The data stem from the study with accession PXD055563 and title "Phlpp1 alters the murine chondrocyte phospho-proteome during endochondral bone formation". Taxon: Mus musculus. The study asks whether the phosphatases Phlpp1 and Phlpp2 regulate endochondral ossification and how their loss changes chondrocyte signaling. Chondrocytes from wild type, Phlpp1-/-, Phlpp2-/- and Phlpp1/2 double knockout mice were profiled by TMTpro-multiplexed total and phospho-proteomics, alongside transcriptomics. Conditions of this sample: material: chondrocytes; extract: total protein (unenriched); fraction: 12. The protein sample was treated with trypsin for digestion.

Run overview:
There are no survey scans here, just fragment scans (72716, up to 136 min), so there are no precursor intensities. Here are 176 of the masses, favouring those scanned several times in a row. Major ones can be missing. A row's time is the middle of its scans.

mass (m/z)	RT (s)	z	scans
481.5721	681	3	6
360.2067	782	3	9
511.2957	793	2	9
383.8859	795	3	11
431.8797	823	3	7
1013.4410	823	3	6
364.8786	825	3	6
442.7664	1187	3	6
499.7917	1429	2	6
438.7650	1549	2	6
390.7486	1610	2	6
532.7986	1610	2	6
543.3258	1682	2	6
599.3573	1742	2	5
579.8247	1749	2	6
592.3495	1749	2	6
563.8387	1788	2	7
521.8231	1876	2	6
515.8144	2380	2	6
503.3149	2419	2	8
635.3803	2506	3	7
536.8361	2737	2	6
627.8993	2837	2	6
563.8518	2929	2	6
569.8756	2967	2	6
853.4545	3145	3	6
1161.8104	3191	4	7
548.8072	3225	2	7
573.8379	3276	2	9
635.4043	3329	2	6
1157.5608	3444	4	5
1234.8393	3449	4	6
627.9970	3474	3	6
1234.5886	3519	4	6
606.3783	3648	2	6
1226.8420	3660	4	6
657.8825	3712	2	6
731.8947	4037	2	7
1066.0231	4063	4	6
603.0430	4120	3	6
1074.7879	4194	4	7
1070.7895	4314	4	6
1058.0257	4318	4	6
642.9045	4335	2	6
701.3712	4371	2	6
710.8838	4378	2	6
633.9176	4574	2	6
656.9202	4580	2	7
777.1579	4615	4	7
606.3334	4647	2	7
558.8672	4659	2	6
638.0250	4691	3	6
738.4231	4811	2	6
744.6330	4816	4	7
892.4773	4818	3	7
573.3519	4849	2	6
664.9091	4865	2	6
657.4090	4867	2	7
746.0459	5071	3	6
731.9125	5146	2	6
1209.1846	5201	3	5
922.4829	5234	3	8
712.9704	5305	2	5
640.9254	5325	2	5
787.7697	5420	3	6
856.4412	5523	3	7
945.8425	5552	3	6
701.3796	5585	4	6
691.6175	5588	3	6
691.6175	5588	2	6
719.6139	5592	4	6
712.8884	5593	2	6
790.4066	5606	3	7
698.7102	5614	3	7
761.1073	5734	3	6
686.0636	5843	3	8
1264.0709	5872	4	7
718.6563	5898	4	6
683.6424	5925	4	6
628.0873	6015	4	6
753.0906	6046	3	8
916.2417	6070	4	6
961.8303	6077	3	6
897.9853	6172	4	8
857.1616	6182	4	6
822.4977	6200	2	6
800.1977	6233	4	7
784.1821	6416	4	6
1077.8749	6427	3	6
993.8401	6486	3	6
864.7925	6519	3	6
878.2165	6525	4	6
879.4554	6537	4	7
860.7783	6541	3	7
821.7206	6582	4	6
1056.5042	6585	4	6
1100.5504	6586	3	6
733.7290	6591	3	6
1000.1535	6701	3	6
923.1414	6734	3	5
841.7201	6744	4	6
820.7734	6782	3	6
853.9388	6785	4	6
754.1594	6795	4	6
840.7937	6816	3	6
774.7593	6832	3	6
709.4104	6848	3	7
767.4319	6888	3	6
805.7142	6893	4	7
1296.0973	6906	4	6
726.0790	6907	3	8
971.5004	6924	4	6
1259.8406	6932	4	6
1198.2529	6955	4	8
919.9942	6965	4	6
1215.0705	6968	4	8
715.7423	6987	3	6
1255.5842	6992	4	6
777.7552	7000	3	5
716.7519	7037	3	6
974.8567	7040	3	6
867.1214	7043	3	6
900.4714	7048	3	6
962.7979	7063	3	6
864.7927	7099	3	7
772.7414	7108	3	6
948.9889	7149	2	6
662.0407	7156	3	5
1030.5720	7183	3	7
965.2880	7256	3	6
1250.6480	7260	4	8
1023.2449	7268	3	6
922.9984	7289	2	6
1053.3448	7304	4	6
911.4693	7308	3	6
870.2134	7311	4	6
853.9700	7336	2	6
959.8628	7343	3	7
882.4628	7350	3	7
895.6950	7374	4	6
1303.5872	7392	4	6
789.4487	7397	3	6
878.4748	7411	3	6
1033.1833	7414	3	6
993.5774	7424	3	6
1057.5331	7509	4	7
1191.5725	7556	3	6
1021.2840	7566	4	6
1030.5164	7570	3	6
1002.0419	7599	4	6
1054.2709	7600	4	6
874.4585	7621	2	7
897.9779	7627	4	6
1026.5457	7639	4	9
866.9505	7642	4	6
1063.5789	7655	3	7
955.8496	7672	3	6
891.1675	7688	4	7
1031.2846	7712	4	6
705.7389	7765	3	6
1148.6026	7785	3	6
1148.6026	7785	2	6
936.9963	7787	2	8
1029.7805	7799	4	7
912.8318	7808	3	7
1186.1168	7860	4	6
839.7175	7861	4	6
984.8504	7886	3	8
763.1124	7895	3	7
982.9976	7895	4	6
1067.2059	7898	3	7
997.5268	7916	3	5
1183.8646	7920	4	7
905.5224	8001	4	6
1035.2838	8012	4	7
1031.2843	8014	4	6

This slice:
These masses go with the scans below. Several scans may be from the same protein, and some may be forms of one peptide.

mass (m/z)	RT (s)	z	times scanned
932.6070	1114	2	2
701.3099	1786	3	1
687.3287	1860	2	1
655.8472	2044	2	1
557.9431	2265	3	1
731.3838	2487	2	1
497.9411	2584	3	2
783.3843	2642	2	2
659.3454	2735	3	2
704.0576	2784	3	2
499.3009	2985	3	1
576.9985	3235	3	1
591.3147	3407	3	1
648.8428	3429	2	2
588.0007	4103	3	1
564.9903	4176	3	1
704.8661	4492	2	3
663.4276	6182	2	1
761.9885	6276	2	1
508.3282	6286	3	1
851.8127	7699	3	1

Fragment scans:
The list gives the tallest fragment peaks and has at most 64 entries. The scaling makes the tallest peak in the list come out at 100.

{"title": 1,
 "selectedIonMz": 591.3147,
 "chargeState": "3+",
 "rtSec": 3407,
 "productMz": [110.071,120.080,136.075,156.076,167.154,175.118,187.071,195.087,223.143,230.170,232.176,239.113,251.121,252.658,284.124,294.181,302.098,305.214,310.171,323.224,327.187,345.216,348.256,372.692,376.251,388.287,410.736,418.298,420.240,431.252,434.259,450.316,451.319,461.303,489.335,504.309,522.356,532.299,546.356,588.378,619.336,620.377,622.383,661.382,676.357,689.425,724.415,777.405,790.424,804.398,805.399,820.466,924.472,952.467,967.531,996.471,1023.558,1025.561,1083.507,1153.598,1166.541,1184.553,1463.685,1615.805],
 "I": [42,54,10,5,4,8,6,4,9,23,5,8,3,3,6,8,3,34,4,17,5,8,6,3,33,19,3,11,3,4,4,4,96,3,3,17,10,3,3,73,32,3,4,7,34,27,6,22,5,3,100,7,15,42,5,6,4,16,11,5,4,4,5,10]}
Peptide call: (tmtpro)-AQN(deam)GEFMTHK(tmtpro) (99%)
Protein: Caldesmon 1 (Cald1, E9QA15)
What each peak is: imm(H) = 110.071, imm(F) = 120.080, int(GE) = 187.071, int(TH) = 239.113, int(N(deam)GE) = 302.098, whole tag = 305.214, y3++ = 345.216, a1 = 348.256, b1 = 376.251, y4++ = 410.736, y1 = 451.319, b2 = 504.309, y2 = 588.378, b3 = 619.336, b4 = 676.357, y3 = 689.425, a5 = 777.405, b5 = 805.399, y4 = 820.466, a6 = 924.472, b6 = 952.467, y5 = 967.531, b7 = 1083.507, y7 = 1153.598, b8-H2O = 1166.541, b8 = 1184.553

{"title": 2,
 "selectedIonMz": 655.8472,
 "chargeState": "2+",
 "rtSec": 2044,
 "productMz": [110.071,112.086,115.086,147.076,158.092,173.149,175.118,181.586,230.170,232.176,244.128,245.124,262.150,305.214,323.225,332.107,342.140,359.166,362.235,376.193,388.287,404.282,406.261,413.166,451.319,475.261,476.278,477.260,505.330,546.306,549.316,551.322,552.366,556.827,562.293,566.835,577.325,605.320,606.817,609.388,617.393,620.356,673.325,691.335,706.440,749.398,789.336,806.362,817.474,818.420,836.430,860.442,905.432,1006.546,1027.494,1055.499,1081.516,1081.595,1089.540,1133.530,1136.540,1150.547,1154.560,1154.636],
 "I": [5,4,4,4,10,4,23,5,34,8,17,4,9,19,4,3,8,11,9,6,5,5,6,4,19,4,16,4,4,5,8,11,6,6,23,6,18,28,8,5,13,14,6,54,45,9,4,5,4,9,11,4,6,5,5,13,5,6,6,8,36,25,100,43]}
Peptide call: (tmtpro)-TVDESVNSR (99%)
Protein: Dynamin-binding protein (Dnmbp, Q6TXD4)
What each peak is: imm(R-NH3) = 112.086, y1-NH3 = 158.092, y1 = 175.118, y2-NH3 = 245.124, y2 = 262.150, whole tag = 305.214, int(DES) = 332.107, y3-NH3 = 359.166, y3 = 376.193, b1 = 406.261, y4 = 475.261, b2 = 505.330, y5 = 562.293, b3 = 620.356, y6-H2O = 673.325, y6 = 691.335, b4 = 749.398, y7-NH3 = 789.336, y7 = 806.362, b5-H2O = 818.420, b5 = 836.430, y8 = 905.432
Likely also present: (tmtpro)-GNEPGTK(tmtpro)/2 at m/z 655.88, with y1 = 451.319, b2 = 476.278, y2 = 552.366, b3 = 605.320, y3 = 609.388, y4 = 706.440, b6 = 860.442

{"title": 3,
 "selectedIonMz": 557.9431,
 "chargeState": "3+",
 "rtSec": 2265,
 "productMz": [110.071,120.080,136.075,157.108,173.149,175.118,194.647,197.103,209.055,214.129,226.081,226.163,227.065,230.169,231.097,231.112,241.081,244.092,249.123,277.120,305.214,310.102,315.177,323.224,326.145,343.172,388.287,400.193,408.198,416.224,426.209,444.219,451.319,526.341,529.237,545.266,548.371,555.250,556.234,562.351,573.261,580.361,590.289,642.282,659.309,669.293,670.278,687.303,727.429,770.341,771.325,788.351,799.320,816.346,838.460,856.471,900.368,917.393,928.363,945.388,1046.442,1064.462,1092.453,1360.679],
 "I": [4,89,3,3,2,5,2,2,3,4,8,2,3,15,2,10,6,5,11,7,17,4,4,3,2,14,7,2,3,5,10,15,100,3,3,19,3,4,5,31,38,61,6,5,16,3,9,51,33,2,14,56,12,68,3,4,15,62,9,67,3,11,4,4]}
Peptide call: RGETENEEFEK(tmtpro) (99%)
Protein: Caldesmon 1 (Cald1, E9QA15)
What each peak is: imm(F) = 120.080, b2-NH3 = 197.103, b2 = 214.129, int(EN-H2O) = 226.081, y1++ = 226.163, int(ET) = 231.097, int(EN) = 244.092, int(EF-CO) = 249.123, int(EF) = 277.120, whole tag = 305.214, a3 = 315.177, b3-NH3 = 326.145, b3 = 343.172, a4 = 416.224, b4-H2O = 426.209, b4 = 444.219, y1 = 451.319, a5 = 545.266, b5-H2O = 555.250, b5-NH3 = 556.234, y2-H2O = 562.351, b5 = 573.261, y2 = 580.361, a6 = 659.309, b6-H2O = 669.293, b6-NH3 = 670.278, b6 = 687.303, y3 = 727.429, a7 = 788.351, b7-NH3 = 799.320, b7 = 816.346, y4-H2O = 838.460, y4 = 856.471, a8 = 917.393, b8-NH3 = 928.363, b8 = 945.388, a9 = 1064.462, b9 = 1092.453

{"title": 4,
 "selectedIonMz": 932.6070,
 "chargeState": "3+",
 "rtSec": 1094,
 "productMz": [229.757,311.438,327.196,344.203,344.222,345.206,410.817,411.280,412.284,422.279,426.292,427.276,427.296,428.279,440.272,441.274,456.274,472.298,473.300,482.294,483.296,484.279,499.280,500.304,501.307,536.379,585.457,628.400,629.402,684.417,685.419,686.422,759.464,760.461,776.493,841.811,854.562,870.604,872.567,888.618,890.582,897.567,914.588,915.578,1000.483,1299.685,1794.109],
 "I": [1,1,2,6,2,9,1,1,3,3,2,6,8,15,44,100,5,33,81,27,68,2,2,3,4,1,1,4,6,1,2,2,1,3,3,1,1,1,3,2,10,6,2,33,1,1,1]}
Peptide call: no confident match

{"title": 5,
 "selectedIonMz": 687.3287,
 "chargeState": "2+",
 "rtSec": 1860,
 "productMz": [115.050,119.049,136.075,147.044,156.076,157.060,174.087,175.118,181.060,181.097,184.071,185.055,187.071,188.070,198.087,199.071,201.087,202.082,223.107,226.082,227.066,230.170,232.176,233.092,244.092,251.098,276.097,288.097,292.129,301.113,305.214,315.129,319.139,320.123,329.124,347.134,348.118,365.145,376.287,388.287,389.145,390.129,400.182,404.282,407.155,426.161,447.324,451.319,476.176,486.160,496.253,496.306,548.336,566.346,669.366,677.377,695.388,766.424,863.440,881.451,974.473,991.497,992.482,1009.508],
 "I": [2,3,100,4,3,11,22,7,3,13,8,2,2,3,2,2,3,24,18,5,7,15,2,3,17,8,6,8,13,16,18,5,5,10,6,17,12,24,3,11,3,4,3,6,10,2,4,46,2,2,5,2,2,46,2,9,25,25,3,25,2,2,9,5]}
Peptide call: NSYQDAEDK(tmtpro) (99%)
Protein: Caldesmon 1 (Cald1, E9QA15)
What each peak is: imm(Y) = 136.075, a2 = 174.087, b2-H2O = 184.071, b2-NH3 = 185.055, int(DA) = 187.071, int(AE) = 201.087, b2 = 202.082, int(QD) = 244.092, int(YQ) = 292.129, whole tag = 305.214, int(QDA) = 315.129, b3-H2O = 347.134, b3-NH3 = 348.118, b3 = 365.145, int(YQD) = 407.155, y1 = 451.319, b4-NH3 = 476.176, y6-H2O++ = 496.253, y2-H2O = 548.336, y2 = 566.346, y3-H2O = 677.377, y3 = 695.388, y4 = 766.424, y5-H2O = 863.440, y5 = 881.451, y6-H2O = 991.497, y6-NH3 = 992.482, y6 = 1009.508

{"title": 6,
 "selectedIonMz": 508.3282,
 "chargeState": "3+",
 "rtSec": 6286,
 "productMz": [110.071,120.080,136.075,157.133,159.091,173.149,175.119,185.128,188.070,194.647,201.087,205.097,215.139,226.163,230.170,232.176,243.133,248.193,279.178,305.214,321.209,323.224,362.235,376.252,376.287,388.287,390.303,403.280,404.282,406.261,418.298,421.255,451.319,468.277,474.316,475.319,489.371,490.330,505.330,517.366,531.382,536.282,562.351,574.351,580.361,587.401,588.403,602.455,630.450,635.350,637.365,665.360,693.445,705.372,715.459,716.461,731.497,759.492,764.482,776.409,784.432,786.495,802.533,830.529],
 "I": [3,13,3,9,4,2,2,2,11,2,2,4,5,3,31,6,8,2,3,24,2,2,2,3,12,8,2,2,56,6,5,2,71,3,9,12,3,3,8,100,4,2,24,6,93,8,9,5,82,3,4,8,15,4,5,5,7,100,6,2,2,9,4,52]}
Peptide call: (tmtpro)-VLLEAIEK(tmtpro) (99%)
Protein: Pre-mRNA-processing factor 39 (Prpf39, Q8K2Z2)
What each peak is: int(AI-CO) = 157.133, int(AI) = 185.128, int(EA) = 201.087, int(LE-CO) = 215.139, y1++ = 226.163, int(LE) = 243.133, whole tag = 305.214, a1 = 376.287, b1 = 404.282, y1 = 451.319, a2 = 489.371, b2 = 517.366, y2-H2O = 562.351, y2 = 580.361, a3 = 602.455, b3 = 630.450, y3 = 693.445, a4 = 731.497, b4 = 759.492, y4 = 764.482, a5 = 802.533, b5 = 830.529

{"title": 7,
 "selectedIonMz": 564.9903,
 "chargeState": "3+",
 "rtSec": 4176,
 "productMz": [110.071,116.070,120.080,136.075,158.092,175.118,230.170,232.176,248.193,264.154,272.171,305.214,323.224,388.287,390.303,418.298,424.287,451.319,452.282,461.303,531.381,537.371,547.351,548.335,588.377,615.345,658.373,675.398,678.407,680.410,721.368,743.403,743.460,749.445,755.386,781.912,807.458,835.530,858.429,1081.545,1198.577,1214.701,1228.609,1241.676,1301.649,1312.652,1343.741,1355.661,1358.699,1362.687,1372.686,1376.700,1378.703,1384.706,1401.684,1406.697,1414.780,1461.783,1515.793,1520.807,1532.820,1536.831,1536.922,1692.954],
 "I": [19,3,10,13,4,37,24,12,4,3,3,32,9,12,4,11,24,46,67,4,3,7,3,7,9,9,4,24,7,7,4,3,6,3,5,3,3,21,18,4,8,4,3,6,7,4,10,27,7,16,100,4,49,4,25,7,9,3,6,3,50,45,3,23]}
Peptide call: (tmtpro)-FYQDLK(tmtpro)DR (99%)
Protein: Mesencephalic astrocyte-derived neurotrophic factor (Manf, Q9CXI5)
What each peak is: imm(F) = 120.080, imm(Y) = 136.075, y1-NH3 = 158.092, y1 = 175.118, whole tag = 305.214, a1 = 424.287, b1 = 452.282, b2 = 615.345, b3 = 743.403, y4 = 835.530, b4 = 858.429, y7 = 1241.676, parent = 1692.954
Likely also present: (tmtpro)-K(tmtpro)SNFEEALAAHK(tmtpro)/4 at m/z 565.08, with y1 = 451.319, y2 = 588.377, b5 = 1214.701, b6 = 1343.741, b7 = 1414.780, y11 = 1520.807

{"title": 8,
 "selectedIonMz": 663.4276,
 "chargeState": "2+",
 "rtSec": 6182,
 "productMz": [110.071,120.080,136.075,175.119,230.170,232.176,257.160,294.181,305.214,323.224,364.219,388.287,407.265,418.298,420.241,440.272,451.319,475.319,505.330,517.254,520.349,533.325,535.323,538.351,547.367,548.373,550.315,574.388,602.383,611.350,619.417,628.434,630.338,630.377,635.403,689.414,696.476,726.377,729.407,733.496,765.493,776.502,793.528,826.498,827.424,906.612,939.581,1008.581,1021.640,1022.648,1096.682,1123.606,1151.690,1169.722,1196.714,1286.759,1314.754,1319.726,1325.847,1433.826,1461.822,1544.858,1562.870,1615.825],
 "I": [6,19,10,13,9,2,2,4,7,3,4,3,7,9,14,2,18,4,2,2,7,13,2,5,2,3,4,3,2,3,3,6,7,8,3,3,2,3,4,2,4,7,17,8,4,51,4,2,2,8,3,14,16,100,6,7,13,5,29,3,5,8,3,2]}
Peptide call: (tmtpro)-DLPPVLLVR (99%)
Protein: Solute carrier family 12 member 2 (Slc12a2, P55012)
What each peak is: y1 = 175.119, y2-NH3 = 257.160, int(PPV) = 294.181, whole tag = 305.214, int(LPPV) = 407.265, b1 = 420.241, a2 = 505.330, int(PPVLL) = 520.349, b2 = 533.325, a3 = 602.383, int(PPVLLV) = 619.417, b3 = 630.377, y6 = 696.476, y7-NH3 = 776.502, y7 = 793.528, b5 = 826.498, y8 = 906.612, b6 = 939.581, parent = 1325.847

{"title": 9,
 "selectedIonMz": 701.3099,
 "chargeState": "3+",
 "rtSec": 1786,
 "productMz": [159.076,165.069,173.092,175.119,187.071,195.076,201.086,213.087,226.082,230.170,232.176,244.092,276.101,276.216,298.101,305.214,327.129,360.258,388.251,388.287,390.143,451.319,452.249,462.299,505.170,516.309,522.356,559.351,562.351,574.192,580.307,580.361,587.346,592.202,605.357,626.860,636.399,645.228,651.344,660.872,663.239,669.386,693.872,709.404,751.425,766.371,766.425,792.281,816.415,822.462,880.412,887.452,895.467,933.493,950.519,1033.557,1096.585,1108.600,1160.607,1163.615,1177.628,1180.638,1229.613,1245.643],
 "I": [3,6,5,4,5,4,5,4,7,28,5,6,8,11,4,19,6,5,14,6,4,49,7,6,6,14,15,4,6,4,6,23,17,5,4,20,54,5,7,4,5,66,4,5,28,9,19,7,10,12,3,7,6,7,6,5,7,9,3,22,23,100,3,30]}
Peptide call: M(ox)QNDSAENETAEGEEK(tmtpro) (99%)
Protein: Caldesmon 1 (Cald1, E9QA15)
What each peak is: b2 = 276.101, whole tag = 305.214, b3 = 390.143, y1 = 451.319, b4 = 505.170, y2-H2O = 562.351, b5-H2O = 574.192, y2 = 580.361, b5 = 592.202, b6-H2O = 645.228, b6 = 663.239, y3 = 709.404, y4 = 766.425, b7 = 792.281, y5 = 895.467

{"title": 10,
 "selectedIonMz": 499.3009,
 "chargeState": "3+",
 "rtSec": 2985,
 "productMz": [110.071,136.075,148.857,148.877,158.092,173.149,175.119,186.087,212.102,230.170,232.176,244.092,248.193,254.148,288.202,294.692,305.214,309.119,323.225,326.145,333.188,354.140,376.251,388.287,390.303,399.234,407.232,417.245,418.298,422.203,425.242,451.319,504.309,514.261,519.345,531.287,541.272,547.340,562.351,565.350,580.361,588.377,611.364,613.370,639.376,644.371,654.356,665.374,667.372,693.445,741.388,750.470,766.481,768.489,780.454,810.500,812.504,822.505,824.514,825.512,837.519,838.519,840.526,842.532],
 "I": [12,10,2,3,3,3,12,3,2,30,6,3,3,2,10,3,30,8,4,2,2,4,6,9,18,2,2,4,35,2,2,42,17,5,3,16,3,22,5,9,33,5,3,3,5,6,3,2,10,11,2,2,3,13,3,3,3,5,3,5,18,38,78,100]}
Peptide call: (tmtpro)-AQYLQHK(tmtpro) (70%)
Protein: High mobility group protein 2-like 1 (Hmgxb4, Q80Y32), if the peptide is right
What each peak is: imm(H) = 110.071, imm(Y) = 136.075, y2++ = 294.692, whole tag = 305.214, b1 = 376.251, y1 = 451.319, b2 = 504.309, y2 = 588.377, a3 = 639.376, b3 = 667.372, b4 = 780.454

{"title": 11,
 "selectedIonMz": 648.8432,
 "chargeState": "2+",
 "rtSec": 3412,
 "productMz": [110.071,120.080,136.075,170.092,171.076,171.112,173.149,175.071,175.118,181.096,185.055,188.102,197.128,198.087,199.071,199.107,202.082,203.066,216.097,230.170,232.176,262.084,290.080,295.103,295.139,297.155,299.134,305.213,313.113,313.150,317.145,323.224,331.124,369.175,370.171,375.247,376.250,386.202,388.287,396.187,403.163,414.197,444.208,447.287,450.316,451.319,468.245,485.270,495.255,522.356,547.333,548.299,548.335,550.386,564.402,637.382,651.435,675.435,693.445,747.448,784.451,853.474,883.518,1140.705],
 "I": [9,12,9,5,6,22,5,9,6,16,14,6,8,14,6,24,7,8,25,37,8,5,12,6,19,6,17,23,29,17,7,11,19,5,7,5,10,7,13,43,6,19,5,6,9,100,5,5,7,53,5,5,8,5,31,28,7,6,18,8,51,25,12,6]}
Peptide call: DSQIC(cam)ELK(tmtpro) (99%)
Protein: Mesencephalic astrocyte-derived neurotrophic factor (Manf, Q9CXI5) (or a close relative)
What each peak is: a2 = 175.071, b2-H2O = 185.055, b2 = 203.066, whole tag = 305.213, b3-H2O = 313.113, b3 = 331.124, int(IC(cam)E) = 403.163, b4 = 444.208, y1 = 451.319, y2 = 564.402, y3-H2O = 675.435, y3 = 693.445, y4 = 853.474

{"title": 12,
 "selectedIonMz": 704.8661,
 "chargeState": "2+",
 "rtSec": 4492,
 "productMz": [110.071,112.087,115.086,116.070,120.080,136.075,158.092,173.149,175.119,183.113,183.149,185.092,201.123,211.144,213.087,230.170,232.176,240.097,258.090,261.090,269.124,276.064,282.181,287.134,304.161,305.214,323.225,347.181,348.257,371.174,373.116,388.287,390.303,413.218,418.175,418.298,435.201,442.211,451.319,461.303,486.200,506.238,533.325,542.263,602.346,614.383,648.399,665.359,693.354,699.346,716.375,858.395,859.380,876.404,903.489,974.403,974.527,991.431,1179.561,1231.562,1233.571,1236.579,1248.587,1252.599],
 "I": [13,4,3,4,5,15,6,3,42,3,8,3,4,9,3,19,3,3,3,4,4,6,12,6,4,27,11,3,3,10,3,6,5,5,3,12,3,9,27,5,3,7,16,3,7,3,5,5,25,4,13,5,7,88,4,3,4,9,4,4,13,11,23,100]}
Peptide call: (tmtpro)-LDC(cam)PLAMER (99%)
Protein: Vacuolar protein sorting-associated protein 28 homolog (Vps28, Q9D1C8)
What each peak is: imm(R-NH3) = 112.087, y1-NH3 = 158.092, y1 = 175.119, int(PLA) = 282.181, y2-NH3 = 287.134, y2 = 304.161, whole tag = 305.214, int(C(cam)PL) = 371.174, int(DC(cam)P) = 373.116, a1 = 390.303, int(PLAM) = 413.218, y3-NH3 = 418.175, b1 = 418.298, y3 = 435.201, int(C(cam)PLA) = 442.211, int(DC(cam)PL) = 486.200, y4 = 506.238, b2 = 533.325, int(PLAME) = 542.263, a3 = 665.359, b3 = 693.354, y6-NH3 = 699.346, y6 = 716.375, y7-H2O = 858.395, y7-NH3 = 859.380, y7 = 876.404, b5 = 903.489, y8-NH3 = 974.403, b6 = 974.527, y8 = 991.431

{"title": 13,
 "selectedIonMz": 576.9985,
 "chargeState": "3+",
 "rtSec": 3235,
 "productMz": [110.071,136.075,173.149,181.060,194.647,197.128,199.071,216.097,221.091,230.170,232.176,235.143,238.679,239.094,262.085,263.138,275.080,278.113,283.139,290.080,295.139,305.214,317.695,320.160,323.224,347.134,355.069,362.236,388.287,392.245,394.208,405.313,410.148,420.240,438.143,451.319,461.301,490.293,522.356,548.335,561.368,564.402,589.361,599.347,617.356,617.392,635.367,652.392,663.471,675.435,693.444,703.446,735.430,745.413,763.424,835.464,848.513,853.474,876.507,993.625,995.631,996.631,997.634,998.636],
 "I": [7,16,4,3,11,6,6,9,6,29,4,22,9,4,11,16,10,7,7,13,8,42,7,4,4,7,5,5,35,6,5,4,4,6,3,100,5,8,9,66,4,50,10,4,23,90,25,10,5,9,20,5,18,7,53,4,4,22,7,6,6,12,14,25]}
Relative to scan 11, this peptide measures about 432.30 Da heavier. Recurring here: scan 11's y1, y2, y3 and y4. Shifted by that mass: that scan's b2 to 635.367 (b3 here), b3 to 763.424 (b4 here), b4 to 876.507 (b5 here).
Peptide call: K(tmtpro)DSQIC(cam)ELK(tmtpro) (98%)
Protein: Mesencephalic astrocyte-derived neurotrophic factor (Manf, Q9CXI5)
What each peak is: int(SQ) = 216.097, int(C(cam)E-CO) = 262.085, int(C(cam)E) = 290.080, whole tag = 305.214, a1 = 405.313, y1 = 451.319, b2 = 548.335, y2 = 564.402, b3-H2O = 617.356, b3 = 635.367, y3-H2O = 675.435, y3 = 693.444, a4 = 735.430, b4-H2O = 745.413, b4 = 763.424, y4-H2O = 835.464, a5 = 848.513, y4 = 853.474, b5 = 876.507

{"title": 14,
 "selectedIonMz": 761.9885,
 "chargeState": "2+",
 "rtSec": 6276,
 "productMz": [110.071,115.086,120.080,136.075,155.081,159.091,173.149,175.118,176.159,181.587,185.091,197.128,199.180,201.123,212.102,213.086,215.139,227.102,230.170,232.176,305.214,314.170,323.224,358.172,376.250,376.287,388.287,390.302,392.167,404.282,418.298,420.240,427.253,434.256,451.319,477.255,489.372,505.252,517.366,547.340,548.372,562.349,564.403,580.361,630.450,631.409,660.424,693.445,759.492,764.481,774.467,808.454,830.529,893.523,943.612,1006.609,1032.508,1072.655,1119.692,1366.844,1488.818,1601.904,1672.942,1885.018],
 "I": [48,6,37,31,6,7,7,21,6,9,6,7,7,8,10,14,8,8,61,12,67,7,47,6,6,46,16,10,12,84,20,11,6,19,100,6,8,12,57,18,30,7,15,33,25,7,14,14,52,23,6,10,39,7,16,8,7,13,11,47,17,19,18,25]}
Same neutral mass as scan 6, at another charge and at about the same time. Shared peaks include scan 6's b2, b3, b4, b5, y1, y2, y3 and y4.
Peptide call: (tmtpro)-VLLEAIEK(tmtpro) (99%)
Protein: Pre-mRNA-processing factor 39 (Prpf39, Q8K2Z2)
What each peak is: whole tag = 305.214, int(LEA) = 314.170, a1 = 376.287, b1 = 404.282, int(LLEA) = 427.253, y1 = 451.319, a2 = 489.372, b2 = 517.366, y2-H2O = 562.349, y2 = 580.361, b3 = 630.450, y3 = 693.445, b4 = 759.492, y4 = 764.481, b5 = 830.529, y5 = 893.523, b6 = 943.612, y6 = 1006.609, b7 = 1072.655, y7 = 1119.692

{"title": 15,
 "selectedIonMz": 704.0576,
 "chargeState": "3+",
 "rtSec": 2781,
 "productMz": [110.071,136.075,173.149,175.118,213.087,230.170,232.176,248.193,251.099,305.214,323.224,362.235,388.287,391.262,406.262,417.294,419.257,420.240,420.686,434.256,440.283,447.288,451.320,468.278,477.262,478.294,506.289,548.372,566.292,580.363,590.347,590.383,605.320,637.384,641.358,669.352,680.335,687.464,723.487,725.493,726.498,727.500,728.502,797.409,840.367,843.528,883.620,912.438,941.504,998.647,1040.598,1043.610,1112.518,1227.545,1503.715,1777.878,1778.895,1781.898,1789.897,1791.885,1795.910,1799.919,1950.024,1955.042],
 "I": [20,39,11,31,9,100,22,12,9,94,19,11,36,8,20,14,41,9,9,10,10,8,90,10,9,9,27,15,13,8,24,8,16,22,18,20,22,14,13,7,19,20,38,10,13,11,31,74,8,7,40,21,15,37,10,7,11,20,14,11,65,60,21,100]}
Peptide call: (tmtpro)-NSYQDAEDK(tmtpro)K(tmtpro) (99%)
Protein: Caldesmon 1 (Cald1, E9QA15)
What each peak is: imm(Y) = 136.075, whole tag = 305.214, a1 = 391.262, b1 = 419.257, y1 = 451.320, a2 = 478.294, b2 = 506.289, a3 = 641.358, b3 = 669.352, b4 = 797.409, y2 = 883.620, b5 = 912.438, y3 = 998.647, b7 = 1112.518, b8 = 1227.545

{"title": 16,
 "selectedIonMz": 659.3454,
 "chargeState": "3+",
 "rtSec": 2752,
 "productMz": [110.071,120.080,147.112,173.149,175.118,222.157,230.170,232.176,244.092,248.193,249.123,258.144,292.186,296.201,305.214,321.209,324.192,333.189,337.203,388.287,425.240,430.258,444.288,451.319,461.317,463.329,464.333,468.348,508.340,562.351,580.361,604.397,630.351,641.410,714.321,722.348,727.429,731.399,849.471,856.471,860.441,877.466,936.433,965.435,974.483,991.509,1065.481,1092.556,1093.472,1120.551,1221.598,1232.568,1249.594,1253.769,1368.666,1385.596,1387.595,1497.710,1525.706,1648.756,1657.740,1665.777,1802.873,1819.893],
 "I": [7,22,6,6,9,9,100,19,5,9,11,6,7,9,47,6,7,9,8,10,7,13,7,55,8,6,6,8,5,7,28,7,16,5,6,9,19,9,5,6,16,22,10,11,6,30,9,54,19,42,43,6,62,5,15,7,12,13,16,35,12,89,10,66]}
Relative to scan 3, this peptide measures about 304.21 Da heavier. Recurring here: that scan's y1, y2, y3 and y4. Moved by the same mass: scan 3's b5 to 877.466, b6 to 991.509, b7 to 1120.551, b8 to 1249.594.
Peptide call: (tmtpro)-RGETENEEFEK(tmtpro) (99%)
Protein: Caldesmon 1 (Cald1, E9QA15)
What each peak is: imm(F) = 120.080, whole tag = 305.214, b3++ = 324.192, y1 = 451.319, b1 = 461.317, y2-H2O = 562.351, y2 = 580.361, b3-NH3 = 630.351, y3 = 727.429, b4-NH3 = 731.399, a5 = 849.471, y4 = 856.471, b5-NH3 = 860.441, b5 = 877.466, b6-NH3 = 974.483, b6 = 991.509, a7 = 1092.556, b7 = 1120.551, a8 = 1221.598, b8-NH3 = 1232.568, b8 = 1249.594, y10-H2O = 1497.710, b10 = 1525.706

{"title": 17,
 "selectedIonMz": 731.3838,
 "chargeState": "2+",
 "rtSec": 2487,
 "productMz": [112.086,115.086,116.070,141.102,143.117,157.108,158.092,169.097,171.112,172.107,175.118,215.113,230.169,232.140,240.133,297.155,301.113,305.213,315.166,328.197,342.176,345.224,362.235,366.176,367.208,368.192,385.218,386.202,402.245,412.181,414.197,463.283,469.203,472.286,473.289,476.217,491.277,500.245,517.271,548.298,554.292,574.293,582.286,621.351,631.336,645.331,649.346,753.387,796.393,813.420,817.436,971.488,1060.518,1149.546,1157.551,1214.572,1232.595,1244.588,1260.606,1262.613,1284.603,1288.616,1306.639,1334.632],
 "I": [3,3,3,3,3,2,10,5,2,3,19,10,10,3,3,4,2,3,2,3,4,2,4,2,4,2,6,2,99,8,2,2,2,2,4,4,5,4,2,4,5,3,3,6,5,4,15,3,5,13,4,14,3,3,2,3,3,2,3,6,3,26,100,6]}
Peptide call: (tmtpro)-GEGTPAAGDGLGR (99%)
Protein: Solute carrier family 12 member 2 (Slc12a2, P55012)
What each peak is: imm(R-NH3) = 112.086, int(PA-CO) = 141.102, int(GL-CO) = 143.117, y1-H2O = 157.108, y1-NH3 = 158.092, int(PA) = 169.097, int(GL) = 171.112, y1 = 175.118, y2-NH3 = 215.113, y2 = 232.140, int(PAA) = 240.133, int(PAAG) = 297.155, int(AGDG) = 301.113, whole tag = 305.213, y3-NH3 = 328.197, y3 = 345.224, b1 = 362.235, y4-NH3 = 385.218, y4 = 402.245, int(PAAGD) = 412.181, a2 = 463.283, int(PAAGDG) = 469.203, b2 = 491.277, y5-NH3 = 500.245, y5 = 517.271, b3 = 548.298, y6 = 574.293, a4 = 621.351, b4-H2O = 631.336, y7 = 645.331, b4 = 649.346, y9-NH3 = 796.393, y9 = 813.420, b6 = 817.436, y11 = 971.488, b9 = 1060.518

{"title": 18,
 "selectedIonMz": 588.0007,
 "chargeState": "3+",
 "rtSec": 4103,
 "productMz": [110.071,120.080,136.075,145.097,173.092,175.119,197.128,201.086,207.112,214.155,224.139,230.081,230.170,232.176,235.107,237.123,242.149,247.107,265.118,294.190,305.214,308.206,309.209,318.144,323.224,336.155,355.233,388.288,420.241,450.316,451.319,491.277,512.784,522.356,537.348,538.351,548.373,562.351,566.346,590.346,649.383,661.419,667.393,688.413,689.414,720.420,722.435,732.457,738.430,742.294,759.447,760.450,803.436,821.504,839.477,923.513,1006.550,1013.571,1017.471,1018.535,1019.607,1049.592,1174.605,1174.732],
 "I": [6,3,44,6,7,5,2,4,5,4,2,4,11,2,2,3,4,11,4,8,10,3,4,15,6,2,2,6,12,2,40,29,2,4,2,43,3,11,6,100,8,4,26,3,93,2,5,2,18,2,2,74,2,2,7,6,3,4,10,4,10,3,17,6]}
Peptide call: (tmtpro)-DAVVAYTAESK(tmtpro) (99%)
Protein: Solute carrier family 12 member 2 (Slc12a2, P55012)
What each peak is: imm(Y) = 136.075, int(TA-CO) = 145.097, int(TA) = 173.092, int(AE) = 201.086, int(AY-CO) = 207.112, int(AY) = 235.107, int(YT-CO) = 237.123, int(YT-H2O) = 247.107, int(YT) = 265.118, whole tag = 305.214, int(AYT-H2O) = 318.144, int(AYT) = 336.155, b1 = 420.241, y1 = 451.319, b2 = 491.277, y2 = 538.351, a3 = 562.351, b3 = 590.346, y3-H2O = 649.383, a4 = 661.419, y3 = 667.393, b4 = 689.414, y4-H2O = 720.420, a5 = 732.457, y4 = 738.430, b5 = 760.450, y5 = 839.477, b6 = 923.513, b7-H2O = 1006.550

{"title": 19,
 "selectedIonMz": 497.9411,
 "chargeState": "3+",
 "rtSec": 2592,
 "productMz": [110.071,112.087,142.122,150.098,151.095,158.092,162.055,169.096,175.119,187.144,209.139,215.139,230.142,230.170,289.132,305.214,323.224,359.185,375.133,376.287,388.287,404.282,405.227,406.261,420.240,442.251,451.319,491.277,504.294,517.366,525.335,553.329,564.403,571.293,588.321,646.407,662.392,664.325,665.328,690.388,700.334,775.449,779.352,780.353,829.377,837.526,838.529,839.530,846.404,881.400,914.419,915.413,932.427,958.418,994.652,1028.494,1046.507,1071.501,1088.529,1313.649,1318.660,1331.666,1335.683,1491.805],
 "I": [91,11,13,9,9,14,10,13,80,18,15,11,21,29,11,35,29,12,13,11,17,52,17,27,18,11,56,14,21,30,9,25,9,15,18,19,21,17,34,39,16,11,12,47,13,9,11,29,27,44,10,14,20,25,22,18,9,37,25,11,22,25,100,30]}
Peptide call: (tmtpro)-VLEEEEQRR (99%)
Protein: Caldesmon 1 (Cald1, E9QA15)
What each peak is: imm(R-NH3) = 112.087, y1-NH3 = 158.092, y1 = 175.119, y3++ = 230.142, whole tag = 305.214, y5++ = 359.185, a1 = 376.287, b1 = 404.282, y3-NH3 = 442.251, b2 = 517.366, y4-NH3 = 571.293, y4 = 588.321, b3 = 646.407, y5-NH3 = 700.334, b4 = 775.449, y6-NH3 = 829.377, y6 = 846.404, y7-NH3 = 958.418, y8-NH3 = 1071.501, y8 = 1088.529, parent = 1491.805

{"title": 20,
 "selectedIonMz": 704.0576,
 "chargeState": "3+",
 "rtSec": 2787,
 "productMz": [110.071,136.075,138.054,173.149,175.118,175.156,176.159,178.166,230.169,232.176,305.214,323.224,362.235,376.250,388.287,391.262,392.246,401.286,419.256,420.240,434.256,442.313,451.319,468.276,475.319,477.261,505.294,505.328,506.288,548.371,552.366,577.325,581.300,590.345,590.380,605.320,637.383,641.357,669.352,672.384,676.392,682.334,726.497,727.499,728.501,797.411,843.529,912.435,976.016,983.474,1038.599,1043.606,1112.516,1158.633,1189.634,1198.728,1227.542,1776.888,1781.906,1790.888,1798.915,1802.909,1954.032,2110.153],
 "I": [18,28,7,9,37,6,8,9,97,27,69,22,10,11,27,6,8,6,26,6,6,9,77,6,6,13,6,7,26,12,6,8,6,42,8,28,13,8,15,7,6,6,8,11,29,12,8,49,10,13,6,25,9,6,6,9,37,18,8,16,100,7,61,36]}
The same precursor as scan 15 and at about the same time. Shared peaks include that scan's b1, b2, b3, b4, b5, b7, b8 and y1.
Peptide call: (tmtpro)-NSYQDAEDK(tmtpro)K(tmtpro) (99%)
Protein: Caldesmon 1 (Cald1, E9QA15)
What each peak is: imm(Y) = 136.075, whole tag = 305.214, a1 = 391.262, b1 = 419.256, y2++ = 442.313, y1 = 451.319, b2 = 506.288, a3 = 641.357, b3 = 669.352, b4 = 797.411, b5 = 912.435, b6 = 983.474, b7 = 1112.516, y5 = 1198.728, b8 = 1227.542, parent = 2110.153

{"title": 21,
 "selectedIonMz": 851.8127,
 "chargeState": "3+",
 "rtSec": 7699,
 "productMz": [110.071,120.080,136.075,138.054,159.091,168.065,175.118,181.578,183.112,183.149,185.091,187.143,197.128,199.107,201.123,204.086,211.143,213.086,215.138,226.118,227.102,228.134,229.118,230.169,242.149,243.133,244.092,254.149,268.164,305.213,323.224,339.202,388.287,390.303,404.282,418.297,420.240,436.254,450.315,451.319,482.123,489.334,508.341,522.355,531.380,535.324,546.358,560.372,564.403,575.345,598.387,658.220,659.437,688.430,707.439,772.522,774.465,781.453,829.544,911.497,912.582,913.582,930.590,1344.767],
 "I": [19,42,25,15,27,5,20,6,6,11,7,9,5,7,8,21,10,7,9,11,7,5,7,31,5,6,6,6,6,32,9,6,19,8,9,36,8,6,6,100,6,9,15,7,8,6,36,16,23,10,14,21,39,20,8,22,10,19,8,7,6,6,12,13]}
Peptide call: (tmtpro)-IQILGTLEDGWLEGC(cam)LK(tmtpro) (99%)
Protein: Dynamin-binding protein (Dnmbp, Q6TXD4)
What each peak is: imm(W) = 159.091, whole tag = 305.213, a1 = 390.303, b1 = 418.297, y1 = 451.319, b2 = 546.358, y2 = 564.403, b3 = 659.437, b4 = 772.522, y4 = 781.453, b5 = 829.544, b6-H2O = 912.582, b6-H2O 13C = 913.582, b6 = 930.590, b10 = 1344.767

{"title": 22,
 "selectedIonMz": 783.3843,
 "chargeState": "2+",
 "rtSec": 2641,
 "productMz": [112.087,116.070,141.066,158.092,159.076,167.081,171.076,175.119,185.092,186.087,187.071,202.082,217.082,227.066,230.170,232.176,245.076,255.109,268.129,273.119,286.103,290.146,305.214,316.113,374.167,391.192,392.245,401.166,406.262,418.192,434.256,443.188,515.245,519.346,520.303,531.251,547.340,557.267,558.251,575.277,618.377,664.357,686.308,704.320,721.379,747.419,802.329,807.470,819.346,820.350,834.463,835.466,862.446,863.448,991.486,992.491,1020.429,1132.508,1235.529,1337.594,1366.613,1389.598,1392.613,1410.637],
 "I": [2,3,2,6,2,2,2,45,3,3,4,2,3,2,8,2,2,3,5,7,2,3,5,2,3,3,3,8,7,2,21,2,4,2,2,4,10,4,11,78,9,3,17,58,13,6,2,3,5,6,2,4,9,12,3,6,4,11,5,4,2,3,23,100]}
Peptide call: (tmtpro)-ELAEDEPSTDR (99%)
Protein: Hepatoma-derived growth factor-related protein 2 (Hdgfl2, Q3UMU9)
What each peak is: imm(R-NH3) = 112.087, y1-NH3 = 158.092, int(PS-H2O) = 167.081, y1 = 175.119, int(PS) = 185.092, int(TD) = 217.082, int(ED-H2O) = 227.066, int(ED) = 245.076, y2-NH3 = 273.119, y2 = 290.146, whole tag = 305.214, int(AED) = 316.113, y3-NH3 = 374.167, y3 = 391.192, int(PSTD) = 401.166, a1 = 406.262, b1 = 434.256, a2 = 519.346, b2 = 547.340, y5-H2O = 557.267, y5-NH3 = 558.251, y5 = 575.277, b3 = 618.377, y6-H2O = 686.308, y6 = 704.320, b4 = 747.419, y7 = 819.346, b5 = 862.446, b6 = 991.486, y10 = 1132.508

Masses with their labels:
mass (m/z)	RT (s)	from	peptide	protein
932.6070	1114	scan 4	unassigned	-
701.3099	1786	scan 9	M(ox)QNDSAENETAEGEEK(tmtpro)	Cald1
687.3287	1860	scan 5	NSYQDAEDK(tmtpro)	Cald1
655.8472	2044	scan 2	(tmtpro)-TVDESVNSR	Dnmbp
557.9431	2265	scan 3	RGETENEEFEK(tmtpro)	Cald1
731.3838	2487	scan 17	(tmtpro)-GEGTPAAGDGLGR	Slc12a2
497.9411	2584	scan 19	(tmtpro)-VLEEEEQRR	Cald1
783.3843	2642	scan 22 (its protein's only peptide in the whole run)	(tmtpro)-ELAEDEPSTDR	Hdgfl2 (rests on one peptide)
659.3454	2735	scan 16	(tmtpro)-RGETENEEFEK(tmtpro)	Cald1
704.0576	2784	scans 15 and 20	(tmtpro)-NSYQDAEDK(tmtpro)K(tmtpro)	Cald1
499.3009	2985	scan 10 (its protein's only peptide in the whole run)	(tmtpro)-AQYLQHK(tmtpro) (uncertain)	Hmgxb4, if the peptide is right (rests on one peptide)
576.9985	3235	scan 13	K(tmtpro)DSQIC(cam)ELK(tmtpro)	Manf
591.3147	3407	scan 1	(tmtpro)-AQN(deam)GEFMTHK(tmtpro)	Cald1
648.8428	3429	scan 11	DSQIC(cam)ELK(tmtpro)	Manf (or a close relative)
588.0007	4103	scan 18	(tmtpro)-DAVVAYTAESK(tmtpro)	Slc12a2
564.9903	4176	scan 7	(tmtpro)-FYQDLK(tmtpro)DR	Manf
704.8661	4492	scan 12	(tmtpro)-LDC(cam)PLAMER	Vps28
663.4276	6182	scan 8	(tmtpro)-DLPPVLLVR	Slc12a2
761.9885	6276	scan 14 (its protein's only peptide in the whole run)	(tmtpro)-VLLEAIEK(tmtpro)	Prpf39 (rests on one peptide)
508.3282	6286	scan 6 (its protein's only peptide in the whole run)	(tmtpro)-VLLEAIEK(tmtpro)	Prpf39 (rests on one peptide)
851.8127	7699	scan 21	(tmtpro)-IQILGTLEDGWLEGC(cam)LK(tmtpro)	Dnmbp

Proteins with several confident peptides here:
- Scans 1, 3, 5, 9, 15, 16, 19 and 20: 6 peptides of Caldesmon 1 (Cald1, E9QA15). These scans cover residues 137-152, 175-184, 470-479, 519-529 and 554-562 of its 768 residues.
- Scans 2 and 21: 2 peptides of Dynamin-binding protein (Dnmbp, Q6TXD4). These scans cover residues 208-216 and 271-287 of its 1580 residues.
- Scans 7, 11 and 13: 3 peptides of Mesencephalic astrocyte-derived neurotrophic factor (Manf, Q9CXI5). These scans cover residues 37-44 and 109-117 of its 179 residues. 1 of the peptides could also come from a close relative.
- Scans 8, 17 and 18: 3 peptides of Solute carrier family 12 member 2 (Slc12a2, P55012). These scans cover residues 55-67, 263-273 and 1186-1194 of its 1205 residues.